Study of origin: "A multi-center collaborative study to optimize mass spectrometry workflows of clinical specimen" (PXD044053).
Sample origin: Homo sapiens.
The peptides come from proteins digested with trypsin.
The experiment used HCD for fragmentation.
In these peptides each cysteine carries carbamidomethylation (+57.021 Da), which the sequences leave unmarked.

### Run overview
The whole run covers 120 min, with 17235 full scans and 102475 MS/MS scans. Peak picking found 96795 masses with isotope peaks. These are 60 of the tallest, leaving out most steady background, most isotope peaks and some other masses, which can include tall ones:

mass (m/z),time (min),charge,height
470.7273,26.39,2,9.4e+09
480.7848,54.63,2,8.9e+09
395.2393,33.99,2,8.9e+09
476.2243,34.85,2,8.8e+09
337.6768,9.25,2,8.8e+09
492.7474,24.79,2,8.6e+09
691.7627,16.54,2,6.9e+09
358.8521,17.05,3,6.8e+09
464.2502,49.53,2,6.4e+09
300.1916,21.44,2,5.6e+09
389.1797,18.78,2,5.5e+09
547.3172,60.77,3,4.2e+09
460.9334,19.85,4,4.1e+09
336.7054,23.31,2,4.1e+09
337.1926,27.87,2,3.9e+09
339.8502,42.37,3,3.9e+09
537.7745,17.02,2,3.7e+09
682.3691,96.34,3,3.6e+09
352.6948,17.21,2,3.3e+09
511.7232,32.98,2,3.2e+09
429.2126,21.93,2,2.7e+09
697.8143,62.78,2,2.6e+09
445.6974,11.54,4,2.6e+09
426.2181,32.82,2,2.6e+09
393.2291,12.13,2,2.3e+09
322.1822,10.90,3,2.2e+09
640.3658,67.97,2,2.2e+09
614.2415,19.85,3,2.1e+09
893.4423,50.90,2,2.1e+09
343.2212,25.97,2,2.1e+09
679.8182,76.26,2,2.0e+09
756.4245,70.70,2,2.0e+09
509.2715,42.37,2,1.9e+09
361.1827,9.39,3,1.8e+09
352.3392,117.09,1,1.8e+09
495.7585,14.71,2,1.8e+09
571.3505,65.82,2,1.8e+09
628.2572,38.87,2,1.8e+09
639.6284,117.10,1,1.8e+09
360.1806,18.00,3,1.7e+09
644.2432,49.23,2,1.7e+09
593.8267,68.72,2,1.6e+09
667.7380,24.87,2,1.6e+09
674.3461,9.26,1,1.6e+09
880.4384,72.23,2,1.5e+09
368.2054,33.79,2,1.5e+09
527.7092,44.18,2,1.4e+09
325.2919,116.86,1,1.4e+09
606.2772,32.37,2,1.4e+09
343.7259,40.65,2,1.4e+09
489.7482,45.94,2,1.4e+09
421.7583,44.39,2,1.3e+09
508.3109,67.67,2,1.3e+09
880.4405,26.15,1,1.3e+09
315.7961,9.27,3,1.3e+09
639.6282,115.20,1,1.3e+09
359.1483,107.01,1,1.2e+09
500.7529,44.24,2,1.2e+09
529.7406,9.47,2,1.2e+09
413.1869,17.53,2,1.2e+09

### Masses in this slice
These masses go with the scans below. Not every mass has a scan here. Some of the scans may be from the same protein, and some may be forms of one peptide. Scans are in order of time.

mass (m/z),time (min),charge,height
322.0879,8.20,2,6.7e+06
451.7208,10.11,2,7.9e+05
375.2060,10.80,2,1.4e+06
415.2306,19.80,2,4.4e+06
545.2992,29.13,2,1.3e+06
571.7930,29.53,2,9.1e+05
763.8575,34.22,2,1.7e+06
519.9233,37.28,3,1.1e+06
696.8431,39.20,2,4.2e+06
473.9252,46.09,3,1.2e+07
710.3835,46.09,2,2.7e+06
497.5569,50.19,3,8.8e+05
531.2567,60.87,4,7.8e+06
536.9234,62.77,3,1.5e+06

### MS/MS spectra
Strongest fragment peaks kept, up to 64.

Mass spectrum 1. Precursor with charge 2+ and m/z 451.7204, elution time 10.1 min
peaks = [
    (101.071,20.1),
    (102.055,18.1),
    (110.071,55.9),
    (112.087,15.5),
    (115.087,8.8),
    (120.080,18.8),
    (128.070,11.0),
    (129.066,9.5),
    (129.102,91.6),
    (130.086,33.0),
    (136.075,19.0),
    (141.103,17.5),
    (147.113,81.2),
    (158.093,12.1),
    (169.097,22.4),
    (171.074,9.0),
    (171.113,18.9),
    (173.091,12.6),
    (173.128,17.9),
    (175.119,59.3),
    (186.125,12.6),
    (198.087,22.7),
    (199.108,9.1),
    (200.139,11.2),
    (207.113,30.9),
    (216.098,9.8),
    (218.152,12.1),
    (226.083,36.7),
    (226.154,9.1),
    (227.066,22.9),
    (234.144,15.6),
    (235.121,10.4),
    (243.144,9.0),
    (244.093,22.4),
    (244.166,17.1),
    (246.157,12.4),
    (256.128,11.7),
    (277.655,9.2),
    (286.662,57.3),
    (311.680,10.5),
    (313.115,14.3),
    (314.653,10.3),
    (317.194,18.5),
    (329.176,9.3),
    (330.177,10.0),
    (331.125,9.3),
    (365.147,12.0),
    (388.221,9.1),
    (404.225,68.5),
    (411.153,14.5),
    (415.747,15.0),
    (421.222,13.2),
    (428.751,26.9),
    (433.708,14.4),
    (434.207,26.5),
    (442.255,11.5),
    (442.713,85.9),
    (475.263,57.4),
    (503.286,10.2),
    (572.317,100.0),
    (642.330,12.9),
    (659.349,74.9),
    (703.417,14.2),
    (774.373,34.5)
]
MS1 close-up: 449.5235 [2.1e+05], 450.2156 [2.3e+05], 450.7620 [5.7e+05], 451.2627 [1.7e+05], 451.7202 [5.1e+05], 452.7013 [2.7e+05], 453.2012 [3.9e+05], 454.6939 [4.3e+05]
Candidate: QDSPASAAR
Certainty: 99%
Could also be: none found
From: Follistatin-related protein 4 (FSTL4, Q6MZW2)
Interpreted peaks:
101.071 → a1
112.087 → Imm-R-NH3
141.103 → int(PA-CO)
158.093 → y1-NH3
169.097 → int(PA)
175.119 → y1
216.098 → a2
226.083 → b2-H2O
227.066 → b2-NH3
244.093 → b2
246.157 → y2
256.128 → int(SPA)
277.655 → y6-H2O^2
286.662 → y6^2
313.115 → b3-H2O
317.194 → y3
330.177 → y7^2
331.125 → b3
404.225 → y4
411.153 → b4-NH3
442.713 → parent-H2O^2
475.263 → y5
572.317 → y6
659.349 → y7
774.373 → y8

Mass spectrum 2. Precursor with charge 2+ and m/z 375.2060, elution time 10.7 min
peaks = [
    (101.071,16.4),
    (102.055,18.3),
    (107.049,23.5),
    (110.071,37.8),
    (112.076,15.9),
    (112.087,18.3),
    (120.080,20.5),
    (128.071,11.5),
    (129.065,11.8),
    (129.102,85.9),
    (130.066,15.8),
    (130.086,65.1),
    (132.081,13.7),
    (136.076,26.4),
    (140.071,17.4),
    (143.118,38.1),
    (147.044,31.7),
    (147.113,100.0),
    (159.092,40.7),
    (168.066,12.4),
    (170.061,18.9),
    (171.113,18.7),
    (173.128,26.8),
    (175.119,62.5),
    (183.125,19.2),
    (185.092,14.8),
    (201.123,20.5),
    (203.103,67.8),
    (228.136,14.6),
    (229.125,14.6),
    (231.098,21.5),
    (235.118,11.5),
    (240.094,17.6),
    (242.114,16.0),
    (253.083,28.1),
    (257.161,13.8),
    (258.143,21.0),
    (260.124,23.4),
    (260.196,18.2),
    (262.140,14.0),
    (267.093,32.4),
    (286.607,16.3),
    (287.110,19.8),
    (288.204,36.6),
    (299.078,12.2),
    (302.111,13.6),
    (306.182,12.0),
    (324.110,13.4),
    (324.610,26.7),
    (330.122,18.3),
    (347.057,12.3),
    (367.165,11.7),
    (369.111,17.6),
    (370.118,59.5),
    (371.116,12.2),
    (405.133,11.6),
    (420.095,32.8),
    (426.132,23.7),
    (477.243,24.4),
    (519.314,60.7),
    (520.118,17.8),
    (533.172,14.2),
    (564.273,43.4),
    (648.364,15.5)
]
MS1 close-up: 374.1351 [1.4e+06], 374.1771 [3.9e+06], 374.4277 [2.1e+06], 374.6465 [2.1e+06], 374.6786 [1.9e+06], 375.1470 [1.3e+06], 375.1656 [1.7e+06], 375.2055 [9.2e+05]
Candidate: TETSAIK
Certainty: 50%
Could also be: other, probability 50%
From: Roundabout homolog 1 (ROBO1, Q9Y6N7), if the peptide is right
Interpreted peaks:
102.055 → Imm-E
129.102 → y1-H2O
130.086 → y1-NH3
147.113 → y1
201.123 → y4-NH3^2
203.103 → a2
231.098 → b2
242.114 → int(TSA-H2O)
260.124 → int(TSA)
260.196 → y2
519.314 → y5

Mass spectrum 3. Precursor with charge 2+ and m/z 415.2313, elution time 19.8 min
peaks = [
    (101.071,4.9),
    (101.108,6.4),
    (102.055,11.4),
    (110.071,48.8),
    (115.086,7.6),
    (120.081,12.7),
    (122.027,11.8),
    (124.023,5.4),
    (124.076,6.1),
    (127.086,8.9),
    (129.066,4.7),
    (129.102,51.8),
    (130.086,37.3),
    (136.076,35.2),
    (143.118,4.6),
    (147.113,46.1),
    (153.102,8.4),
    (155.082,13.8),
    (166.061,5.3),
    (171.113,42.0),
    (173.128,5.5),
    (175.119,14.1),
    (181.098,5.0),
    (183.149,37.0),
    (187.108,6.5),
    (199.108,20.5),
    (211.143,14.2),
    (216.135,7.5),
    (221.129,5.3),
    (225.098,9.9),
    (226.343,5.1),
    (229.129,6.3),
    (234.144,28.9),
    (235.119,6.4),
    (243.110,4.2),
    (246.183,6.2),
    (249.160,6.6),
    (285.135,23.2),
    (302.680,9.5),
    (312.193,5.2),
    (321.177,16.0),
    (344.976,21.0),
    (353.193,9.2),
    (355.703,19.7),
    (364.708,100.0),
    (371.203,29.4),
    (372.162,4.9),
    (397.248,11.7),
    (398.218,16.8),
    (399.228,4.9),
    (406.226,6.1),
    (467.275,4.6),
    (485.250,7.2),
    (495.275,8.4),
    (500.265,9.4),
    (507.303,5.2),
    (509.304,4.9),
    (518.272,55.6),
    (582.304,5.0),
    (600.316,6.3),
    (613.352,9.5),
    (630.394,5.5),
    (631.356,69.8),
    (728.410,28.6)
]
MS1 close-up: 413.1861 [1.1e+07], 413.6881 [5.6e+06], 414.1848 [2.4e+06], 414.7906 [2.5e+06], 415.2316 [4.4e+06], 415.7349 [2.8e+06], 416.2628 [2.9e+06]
Candidate: TPLFHSK
Certainty: 99%
Could also be: none found
From: Semaphorin-7A (SEMA7A, O75326)
Interpreted peaks:
101.108 → Imm-K
110.071 → Imm-H
120.081 → Imm-F
129.102 → y1-H2O
130.086 → y1-NH3
147.113 → y1
171.113 → a2
181.098 → b2-H2O
183.149 → int(PL-CO)
199.108 → b2
211.143 → int(PL)
216.135 → y2-H2O
225.098 → int(HS)
234.144 → y2
285.135 → int(FH)
312.193 → b3
353.193 → y3-H2O
355.703 → y6-H2O^2
364.708 → y6^2
371.203 → y3
398.218 → int(LFH)
406.226 → parent-H2O^2
485.250 → int(LFHS)
495.275 → int(PLFH)
500.265 → y4-H2O
518.272 → y4
582.304 → int(PLFHS)
613.352 → y5-H2O
631.356 → y5
728.410 → y6

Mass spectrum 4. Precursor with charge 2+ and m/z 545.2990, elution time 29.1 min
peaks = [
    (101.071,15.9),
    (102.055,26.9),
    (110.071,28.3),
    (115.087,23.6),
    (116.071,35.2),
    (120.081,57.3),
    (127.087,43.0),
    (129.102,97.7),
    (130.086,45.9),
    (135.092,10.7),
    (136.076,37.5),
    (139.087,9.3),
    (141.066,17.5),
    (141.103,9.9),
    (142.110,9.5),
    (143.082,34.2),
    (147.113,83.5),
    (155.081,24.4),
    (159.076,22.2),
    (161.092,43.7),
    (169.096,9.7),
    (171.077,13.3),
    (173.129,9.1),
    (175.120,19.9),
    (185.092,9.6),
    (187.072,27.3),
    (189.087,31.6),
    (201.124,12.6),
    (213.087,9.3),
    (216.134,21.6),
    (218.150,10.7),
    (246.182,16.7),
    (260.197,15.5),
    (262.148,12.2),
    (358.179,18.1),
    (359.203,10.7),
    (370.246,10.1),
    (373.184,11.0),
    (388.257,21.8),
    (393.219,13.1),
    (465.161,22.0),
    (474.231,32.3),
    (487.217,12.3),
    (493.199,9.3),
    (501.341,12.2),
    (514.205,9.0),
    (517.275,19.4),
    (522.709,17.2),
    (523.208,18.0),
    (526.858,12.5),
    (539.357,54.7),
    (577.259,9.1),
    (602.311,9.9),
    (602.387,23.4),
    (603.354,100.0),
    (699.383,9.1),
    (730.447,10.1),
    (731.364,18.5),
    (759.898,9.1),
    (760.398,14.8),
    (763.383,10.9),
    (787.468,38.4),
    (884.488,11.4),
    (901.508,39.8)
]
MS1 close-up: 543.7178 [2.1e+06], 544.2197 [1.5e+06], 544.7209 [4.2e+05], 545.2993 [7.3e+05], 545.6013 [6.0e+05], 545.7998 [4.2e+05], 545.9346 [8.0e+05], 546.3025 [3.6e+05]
Candidate: STNGQTIQLK
Certainty: 99%
Could also be: none found
From: Osteomodulin (OMD, Q99983)
Interpreted peaks:
101.071 → Imm-Q
129.102 → y1-H2O
130.086 → y1-NH3
147.113 → y1
161.092 → a2
171.077 → b2-H2O
189.087 → b2
260.197 → y2
370.246 → y3-H2O
388.257 → y3
501.341 → y4
602.387 → y5
730.447 → y6
787.468 → y7
884.488 → y8-NH3
901.508 → y8

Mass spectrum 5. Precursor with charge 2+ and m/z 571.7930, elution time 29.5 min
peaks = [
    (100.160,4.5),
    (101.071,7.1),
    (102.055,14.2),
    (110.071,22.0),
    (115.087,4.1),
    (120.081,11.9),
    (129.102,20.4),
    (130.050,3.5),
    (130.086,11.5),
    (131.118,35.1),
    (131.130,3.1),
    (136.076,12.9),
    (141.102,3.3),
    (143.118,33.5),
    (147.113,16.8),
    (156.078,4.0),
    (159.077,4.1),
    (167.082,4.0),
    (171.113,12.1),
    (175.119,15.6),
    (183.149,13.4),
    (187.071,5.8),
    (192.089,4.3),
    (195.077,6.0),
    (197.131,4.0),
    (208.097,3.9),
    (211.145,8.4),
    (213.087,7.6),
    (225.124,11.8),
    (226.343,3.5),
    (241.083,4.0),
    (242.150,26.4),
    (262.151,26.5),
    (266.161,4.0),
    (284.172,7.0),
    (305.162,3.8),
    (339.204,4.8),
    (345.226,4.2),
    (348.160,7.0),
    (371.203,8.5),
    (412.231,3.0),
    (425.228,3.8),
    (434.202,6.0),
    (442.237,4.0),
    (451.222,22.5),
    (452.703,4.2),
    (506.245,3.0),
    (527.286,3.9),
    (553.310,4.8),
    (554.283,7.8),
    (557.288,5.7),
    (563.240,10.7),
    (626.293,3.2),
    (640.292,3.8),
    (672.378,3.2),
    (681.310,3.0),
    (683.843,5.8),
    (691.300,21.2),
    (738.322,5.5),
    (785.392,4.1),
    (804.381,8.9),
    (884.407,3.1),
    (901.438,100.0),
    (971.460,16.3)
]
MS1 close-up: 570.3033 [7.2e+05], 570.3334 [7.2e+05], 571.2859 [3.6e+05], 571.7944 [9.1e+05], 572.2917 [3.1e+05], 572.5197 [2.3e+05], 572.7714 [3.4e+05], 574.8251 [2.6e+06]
Candidate: LQPLQEGDSR
Certainty: 99%
Could also be: none found
From: Follistatin-related protein 4 (FSTL4, Q6MZW2)
Interpreted peaks:
101.071 → Imm-Q
102.055 → Imm-E
175.119 → y1
225.124 → b2-NH3
242.150 → b2
262.151 → y2
339.204 → b3
434.202 → y4
451.222 → y8^2
506.245 → y9-H2O^2
563.240 → y5
640.292 → int(PLQEGD)
691.300 → y6
804.381 → y7
884.407 → y8-NH3
901.438 → y8

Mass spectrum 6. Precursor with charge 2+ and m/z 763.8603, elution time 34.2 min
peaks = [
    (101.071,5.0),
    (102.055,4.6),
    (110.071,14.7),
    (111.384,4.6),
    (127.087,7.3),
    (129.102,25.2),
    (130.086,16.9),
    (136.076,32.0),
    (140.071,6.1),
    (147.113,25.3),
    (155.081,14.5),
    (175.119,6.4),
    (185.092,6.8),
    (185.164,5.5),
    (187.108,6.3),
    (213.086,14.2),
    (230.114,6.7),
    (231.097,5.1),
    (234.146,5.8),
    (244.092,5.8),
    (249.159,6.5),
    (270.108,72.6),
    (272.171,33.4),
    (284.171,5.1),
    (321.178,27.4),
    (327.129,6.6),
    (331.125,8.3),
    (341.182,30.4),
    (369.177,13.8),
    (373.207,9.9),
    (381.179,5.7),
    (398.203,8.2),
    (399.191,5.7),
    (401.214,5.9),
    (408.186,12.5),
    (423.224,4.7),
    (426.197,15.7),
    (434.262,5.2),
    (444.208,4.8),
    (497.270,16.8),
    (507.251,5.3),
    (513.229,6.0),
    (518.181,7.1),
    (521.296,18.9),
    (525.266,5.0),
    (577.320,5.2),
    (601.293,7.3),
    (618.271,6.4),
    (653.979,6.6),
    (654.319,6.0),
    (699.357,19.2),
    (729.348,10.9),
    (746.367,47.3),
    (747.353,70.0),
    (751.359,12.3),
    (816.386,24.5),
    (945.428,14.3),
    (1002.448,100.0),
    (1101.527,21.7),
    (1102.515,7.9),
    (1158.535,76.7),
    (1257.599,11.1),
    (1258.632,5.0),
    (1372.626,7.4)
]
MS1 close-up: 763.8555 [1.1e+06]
Candidate: GPDVGVGESQAEEPR
Certainty: 99%
Could also be: none found
From: Follistatin-related protein 4 (FSTL4, Q6MZW2)
Interpreted peaks:
101.071 → Imm-Q
102.055 → Imm-E
127.087 → a2
155.081 → b2
175.119 → y1
185.092 → int(PD-CO)
213.086 → int(PD)
270.108 → b3
272.171 → y2
341.182 → a4
369.177 → b4
398.203 → a5
401.214 → y3
408.186 → b5-H2O
426.197 → b5
497.270 → a6
507.251 → b6-H2O
513.229 → y4-NH3
525.266 → b6
601.293 → y5
729.348 → y6
816.386 → y7
945.428 → y8
1002.448 → y9
1101.527 → y10
1158.535 → y11
1257.599 → y12
1372.626 → y13

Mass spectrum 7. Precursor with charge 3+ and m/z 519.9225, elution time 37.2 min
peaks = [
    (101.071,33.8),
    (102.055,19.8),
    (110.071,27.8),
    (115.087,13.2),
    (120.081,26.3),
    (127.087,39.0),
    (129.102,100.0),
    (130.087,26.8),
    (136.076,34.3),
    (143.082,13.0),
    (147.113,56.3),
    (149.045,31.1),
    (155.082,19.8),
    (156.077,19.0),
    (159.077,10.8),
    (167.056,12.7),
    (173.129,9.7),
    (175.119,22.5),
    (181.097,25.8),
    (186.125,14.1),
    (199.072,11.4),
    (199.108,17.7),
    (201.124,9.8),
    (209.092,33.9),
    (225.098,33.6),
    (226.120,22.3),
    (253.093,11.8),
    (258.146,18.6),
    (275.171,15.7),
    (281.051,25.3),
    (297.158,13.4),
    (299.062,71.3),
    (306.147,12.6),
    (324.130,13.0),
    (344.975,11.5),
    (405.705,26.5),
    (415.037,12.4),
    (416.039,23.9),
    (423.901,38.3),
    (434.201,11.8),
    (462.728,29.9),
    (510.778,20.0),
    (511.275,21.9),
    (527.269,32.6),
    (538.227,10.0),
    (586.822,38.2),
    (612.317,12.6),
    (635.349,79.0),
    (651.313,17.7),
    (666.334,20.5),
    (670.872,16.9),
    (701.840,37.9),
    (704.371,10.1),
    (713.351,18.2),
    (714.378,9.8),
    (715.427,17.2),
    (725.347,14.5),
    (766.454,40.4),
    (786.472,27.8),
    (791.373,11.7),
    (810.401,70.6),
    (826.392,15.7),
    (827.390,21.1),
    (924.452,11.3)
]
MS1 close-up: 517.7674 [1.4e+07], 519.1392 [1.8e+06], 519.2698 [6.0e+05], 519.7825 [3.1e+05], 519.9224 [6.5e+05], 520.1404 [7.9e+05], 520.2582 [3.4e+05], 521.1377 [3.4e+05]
Candidate: EPPAGPAQPWGGTHR
Certainty: 90%
Could also be: none found
From: Follistatin-related protein 4 (FSTL4, Q6MZW2)
Interpreted peaks:
101.071 → Imm-Q
102.055 → a1
110.071 → Imm-H
175.119 → y1
199.108 → a2
209.092 → b2-H2O
226.120 → int(PAG)
297.158 → int(PAQ)
306.147 → b3-H2O
405.705 → y7^2
434.201 → b5-H2O
527.269 → y5
666.334 → y13^2
713.351 → y6
810.401 → y7

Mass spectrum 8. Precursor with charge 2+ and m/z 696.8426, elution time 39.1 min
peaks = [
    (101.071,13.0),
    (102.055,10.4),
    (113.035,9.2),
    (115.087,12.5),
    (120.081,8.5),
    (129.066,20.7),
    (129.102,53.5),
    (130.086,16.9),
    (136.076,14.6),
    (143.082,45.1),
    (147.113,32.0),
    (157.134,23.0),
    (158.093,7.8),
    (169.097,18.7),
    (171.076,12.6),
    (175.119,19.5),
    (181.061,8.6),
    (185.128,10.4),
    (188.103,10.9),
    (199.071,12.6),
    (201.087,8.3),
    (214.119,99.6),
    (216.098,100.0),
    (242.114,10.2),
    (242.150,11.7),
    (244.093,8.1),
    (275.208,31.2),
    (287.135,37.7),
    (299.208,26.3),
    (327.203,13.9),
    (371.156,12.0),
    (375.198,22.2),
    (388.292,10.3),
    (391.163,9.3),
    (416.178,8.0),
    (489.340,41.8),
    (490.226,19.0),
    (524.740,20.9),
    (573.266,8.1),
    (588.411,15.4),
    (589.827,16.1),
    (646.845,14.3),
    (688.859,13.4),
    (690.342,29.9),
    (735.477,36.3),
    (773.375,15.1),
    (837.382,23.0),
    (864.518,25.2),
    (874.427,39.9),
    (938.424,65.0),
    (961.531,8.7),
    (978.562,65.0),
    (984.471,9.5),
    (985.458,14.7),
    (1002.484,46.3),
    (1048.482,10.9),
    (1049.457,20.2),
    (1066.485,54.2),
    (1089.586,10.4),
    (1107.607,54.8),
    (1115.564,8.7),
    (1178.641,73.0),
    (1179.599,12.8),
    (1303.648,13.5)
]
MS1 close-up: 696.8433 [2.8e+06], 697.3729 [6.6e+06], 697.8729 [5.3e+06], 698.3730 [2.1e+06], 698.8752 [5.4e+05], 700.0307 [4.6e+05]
Candidate: AAAIQTM(ox)SLDAER
Certainty: 99%
Could also be: none found
From: Semaphorin-7A (SEMA7A, O75326)
Interpreted peaks:
101.071 → Imm-Q
102.055 → Imm-E
115.087 → a2
143.082 → b2
158.093 → y1-NH3
175.119 → y1
214.119 → b3
287.135 → y2-NH3
299.208 → a4
327.203 → b4
375.198 → y3
490.226 → y4
524.740 → y9-H2O^2
690.342 → y6
773.375 → y7-CH4SO
837.382 → y7
874.427 → y8-CH4SO
938.424 → y8
1002.484 → y9-CH4SO
1048.482 → y9-H2O
1049.457 → y9-NH3
1066.485 → y9
1115.564 → y10-CH4SO

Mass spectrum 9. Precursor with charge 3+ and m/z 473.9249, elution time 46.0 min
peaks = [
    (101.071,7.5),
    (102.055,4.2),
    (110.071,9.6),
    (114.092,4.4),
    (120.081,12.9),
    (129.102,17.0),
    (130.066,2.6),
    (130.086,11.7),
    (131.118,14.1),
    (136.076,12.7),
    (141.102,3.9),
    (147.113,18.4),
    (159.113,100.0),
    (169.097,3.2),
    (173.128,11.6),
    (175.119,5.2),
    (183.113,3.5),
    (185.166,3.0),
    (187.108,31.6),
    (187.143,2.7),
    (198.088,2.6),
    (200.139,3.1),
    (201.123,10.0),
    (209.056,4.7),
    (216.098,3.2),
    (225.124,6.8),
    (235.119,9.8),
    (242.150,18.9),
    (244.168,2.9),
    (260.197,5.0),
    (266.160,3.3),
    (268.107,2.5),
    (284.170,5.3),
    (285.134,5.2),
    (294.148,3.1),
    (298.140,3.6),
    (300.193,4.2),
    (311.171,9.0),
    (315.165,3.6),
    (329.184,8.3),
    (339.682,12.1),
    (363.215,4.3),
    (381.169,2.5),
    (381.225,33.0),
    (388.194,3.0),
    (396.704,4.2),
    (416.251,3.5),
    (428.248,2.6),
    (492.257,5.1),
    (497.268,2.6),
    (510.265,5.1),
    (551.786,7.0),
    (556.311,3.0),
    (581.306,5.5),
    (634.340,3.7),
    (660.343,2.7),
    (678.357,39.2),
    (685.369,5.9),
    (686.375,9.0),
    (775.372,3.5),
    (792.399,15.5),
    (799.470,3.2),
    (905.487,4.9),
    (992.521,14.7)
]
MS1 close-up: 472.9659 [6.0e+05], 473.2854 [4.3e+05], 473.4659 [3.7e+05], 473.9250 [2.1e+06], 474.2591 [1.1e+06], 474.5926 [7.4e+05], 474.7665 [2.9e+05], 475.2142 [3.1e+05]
Candidate: SVLQSINPAEPHK
Certainty: 99%
Could also be: none found
From: Semaphorin-7A (SEMA7A, O75326)
Interpreted peaks:
101.071 → Imm-Q
102.055 → Imm-E
110.071 → Imm-H
129.102 → y1-H2O
130.086 → y1-NH3
147.113 → y1
159.113 → a2
169.097 → b2-H2O
173.128 → int(SI-CO)
183.113 → int(SI-H2O)
187.108 → b2
198.088 → int(QS-H2O)
201.123 → int(SI)
216.098 → int(QS)
235.119 → int(PH)
242.150 → int(LQ)
266.160 → y2-H2O
284.170 → y2
298.140 → int(PAE)
300.193 → b3
311.171 → int(LQS-H2O)
315.165 → int(SIN)
329.184 → int(LQS)
339.682 → y6^2
363.215 → y3-H2O
381.225 → y3
388.194 → y7-NH3^2
396.704 → y7^2
428.248 → b4
492.257 → y4-H2O
497.268 → b5-H2O
510.265 → y4
551.786 → y10-H2O^2
581.306 → y5
660.343 → y6-H2O
678.357 → y6
775.372 → y7-NH3
792.399 → y7
905.487 → y8
992.521 → y9

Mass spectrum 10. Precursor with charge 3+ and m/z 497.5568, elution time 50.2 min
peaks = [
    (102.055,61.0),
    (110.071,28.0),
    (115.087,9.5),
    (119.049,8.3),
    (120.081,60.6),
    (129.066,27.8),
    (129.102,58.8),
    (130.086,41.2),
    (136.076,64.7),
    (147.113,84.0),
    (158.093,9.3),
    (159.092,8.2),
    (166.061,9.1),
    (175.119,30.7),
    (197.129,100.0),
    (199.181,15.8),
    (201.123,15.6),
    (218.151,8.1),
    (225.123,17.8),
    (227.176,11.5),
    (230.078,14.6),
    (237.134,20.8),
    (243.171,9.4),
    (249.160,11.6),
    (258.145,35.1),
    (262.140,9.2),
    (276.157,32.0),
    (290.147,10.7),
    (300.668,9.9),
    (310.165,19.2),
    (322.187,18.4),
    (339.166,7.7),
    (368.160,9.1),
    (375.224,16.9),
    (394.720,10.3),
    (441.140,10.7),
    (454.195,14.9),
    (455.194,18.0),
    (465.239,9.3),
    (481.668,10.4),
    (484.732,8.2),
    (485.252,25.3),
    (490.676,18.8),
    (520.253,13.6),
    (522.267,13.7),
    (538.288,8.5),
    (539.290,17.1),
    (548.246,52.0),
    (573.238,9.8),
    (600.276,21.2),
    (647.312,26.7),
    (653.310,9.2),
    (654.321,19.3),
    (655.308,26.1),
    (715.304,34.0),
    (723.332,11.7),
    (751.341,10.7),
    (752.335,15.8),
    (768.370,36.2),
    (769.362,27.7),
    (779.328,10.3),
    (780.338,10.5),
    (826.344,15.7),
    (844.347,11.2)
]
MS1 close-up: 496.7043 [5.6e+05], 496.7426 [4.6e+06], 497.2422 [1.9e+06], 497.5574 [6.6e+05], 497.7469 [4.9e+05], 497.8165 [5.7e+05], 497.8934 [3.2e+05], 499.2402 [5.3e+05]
Candidate: FRDEVEDDYFR
Certainty: 99%
Could also be: none found
From: Testican-3 (SPOCK3, Q9BQ16)
Interpreted peaks:
102.055 → Imm-E
120.081 → Imm-F
136.076 → Imm-Y
158.093 → y1-NH3
175.119 → y1
322.187 → y2
485.252 → y3
520.253 → a4
548.246 → b4
600.276 → y4
647.312 → b5
715.304 → y5
826.344 → y6-H2O
844.347 → y6

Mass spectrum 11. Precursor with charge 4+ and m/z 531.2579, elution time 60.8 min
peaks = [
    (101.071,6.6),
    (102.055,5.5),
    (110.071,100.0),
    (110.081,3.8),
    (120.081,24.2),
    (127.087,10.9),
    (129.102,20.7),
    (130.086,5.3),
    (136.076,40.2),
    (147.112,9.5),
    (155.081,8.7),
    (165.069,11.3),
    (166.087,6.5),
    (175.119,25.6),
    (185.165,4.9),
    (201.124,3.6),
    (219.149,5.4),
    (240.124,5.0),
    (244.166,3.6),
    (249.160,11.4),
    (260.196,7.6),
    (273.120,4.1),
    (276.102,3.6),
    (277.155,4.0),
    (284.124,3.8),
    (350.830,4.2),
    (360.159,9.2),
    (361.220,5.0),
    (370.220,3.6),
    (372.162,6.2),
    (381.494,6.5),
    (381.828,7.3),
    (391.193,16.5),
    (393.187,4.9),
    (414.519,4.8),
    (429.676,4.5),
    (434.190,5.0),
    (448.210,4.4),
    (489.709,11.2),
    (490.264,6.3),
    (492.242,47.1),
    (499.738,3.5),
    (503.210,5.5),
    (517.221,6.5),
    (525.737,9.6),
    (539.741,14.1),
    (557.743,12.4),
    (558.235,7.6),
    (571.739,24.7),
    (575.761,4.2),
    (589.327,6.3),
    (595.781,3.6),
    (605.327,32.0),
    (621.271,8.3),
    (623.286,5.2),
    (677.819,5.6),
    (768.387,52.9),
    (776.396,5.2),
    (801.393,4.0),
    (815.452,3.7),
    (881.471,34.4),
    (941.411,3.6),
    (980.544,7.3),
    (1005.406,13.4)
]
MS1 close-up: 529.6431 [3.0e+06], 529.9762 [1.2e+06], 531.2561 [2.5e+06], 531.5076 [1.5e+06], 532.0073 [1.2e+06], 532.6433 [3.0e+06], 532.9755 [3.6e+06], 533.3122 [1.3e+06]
Candidate: M(ox)QASHGETFHVLYLTTDR
Certainty: 99%
Could also be: none found
From: Semaphorin-7A (SEMA7A, O75326)
Interpreted peaks:
101.071 → Imm-Q
102.055 → Imm-E
110.071 → Imm-H
120.081 → Imm-F
136.076 → Imm-Y
175.119 → y1
249.160 → int(LY-CO)
273.120 → y2-NH3
276.102 → b2
277.155 → int(LY)
381.494 → b10^3
381.828 → b10^3 M+1
391.193 → y3
414.519 → b11^3
429.676 → b8^2
492.242 → y4
503.210 → b9^2
571.739 → b10^2
605.327 → y5
621.271 → b11^2
677.819 → b12^2
768.387 → y6
776.396 → y13^2
881.471 → y7
941.411 → b9-CH4SO
980.544 → y8
1005.406 → b9

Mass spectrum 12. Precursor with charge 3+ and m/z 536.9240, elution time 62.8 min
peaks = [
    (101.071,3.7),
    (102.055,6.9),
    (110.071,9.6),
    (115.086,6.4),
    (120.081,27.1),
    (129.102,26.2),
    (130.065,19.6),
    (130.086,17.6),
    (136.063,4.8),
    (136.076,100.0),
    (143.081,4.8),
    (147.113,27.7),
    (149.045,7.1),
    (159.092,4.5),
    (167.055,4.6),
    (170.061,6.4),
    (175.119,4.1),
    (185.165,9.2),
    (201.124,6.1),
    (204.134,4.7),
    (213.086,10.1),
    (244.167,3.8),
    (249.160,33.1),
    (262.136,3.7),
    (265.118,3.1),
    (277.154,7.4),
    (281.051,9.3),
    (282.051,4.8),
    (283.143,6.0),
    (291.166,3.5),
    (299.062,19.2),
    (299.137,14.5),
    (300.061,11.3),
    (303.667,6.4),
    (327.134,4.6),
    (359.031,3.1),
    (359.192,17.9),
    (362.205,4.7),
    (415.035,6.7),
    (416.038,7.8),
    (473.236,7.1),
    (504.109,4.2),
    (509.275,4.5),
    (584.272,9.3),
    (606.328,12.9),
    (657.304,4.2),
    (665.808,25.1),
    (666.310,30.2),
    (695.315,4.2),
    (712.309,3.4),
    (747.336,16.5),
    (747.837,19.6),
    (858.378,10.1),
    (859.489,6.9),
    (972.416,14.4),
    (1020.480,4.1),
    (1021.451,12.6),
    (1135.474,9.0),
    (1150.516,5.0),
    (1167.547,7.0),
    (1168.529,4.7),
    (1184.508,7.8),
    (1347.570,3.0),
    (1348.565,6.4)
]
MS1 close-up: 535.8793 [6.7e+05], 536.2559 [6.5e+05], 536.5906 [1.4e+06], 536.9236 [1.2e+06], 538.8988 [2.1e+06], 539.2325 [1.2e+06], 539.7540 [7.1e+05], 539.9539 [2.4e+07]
Candidate: IYYFFREDNPDK selected as M+2
Certainty: 99%
Could also be: none found
From: Semaphorin-7A (SEMA7A, O75326)
Interpreted peaks:
102.055 → Imm-E
120.081 → Imm-F
129.102 → y1-H2O
130.086 → y1-NH3
136.076 → Imm-Y
147.113 → y1
213.086 → int(PD)
249.160 → a2
262.136 → y2
277.154 → b2
299.137 → int(YY-CO)
327.134 → int(YY)
359.192 → y3
473.236 → y4
584.272 → y9^2
657.304 → y10-NH3^2
665.808 → y10^2
666.310 → y10^2 M+1
747.336 → y11^2
747.837 → y11^2 M+1
1020.480 → y8
1150.516 → y9-NH3
1167.547 → y9

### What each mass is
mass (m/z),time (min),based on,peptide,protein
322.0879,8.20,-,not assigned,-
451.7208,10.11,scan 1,QDSPASAAR,FSTL4
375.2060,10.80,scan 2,TETSAIK (only a guess),"ROBO1, if the peptide is right"
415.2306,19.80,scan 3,TPLFHSK,SEMA7A
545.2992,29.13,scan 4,STNGQTIQLK,OMD
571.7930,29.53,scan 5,LQPLQEGDSR,FSTL4
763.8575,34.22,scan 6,GPDVGVGESQAEEPR,FSTL4
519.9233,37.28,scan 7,EPPAGPAQPWGGTHR,FSTL4
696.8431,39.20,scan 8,AAAIQTM(ox)SLDAER,SEMA7A
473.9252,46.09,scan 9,SVLQSINPAEPHK,SEMA7A
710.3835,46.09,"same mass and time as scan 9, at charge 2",SVLQSINPAEPHK,SEMA7A
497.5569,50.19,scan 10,FRDEVEDDYFR,SPOCK3
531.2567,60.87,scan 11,M(ox)QASHGETFHVLYLTTDR,SEMA7A
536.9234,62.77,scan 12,IYYFFREDNPDK selected as M+2,SEMA7A

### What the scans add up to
- Scans 1, 5, 6 and 7: 4 peptides of Follistatin-related protein 4 (FSTL4, Q6MZW2). These scans cover residues 31-45, 159-168, 662-670 and 779-793 of its 842 residues.
- Scans 3, 8, 9, 11 and 12: 5 peptides of Semaphorin-7A (SEMA7A, O75326). These scans cover residues 240-251, 399-405, 416-433, 462-474 and 527-539 of its 666 residues.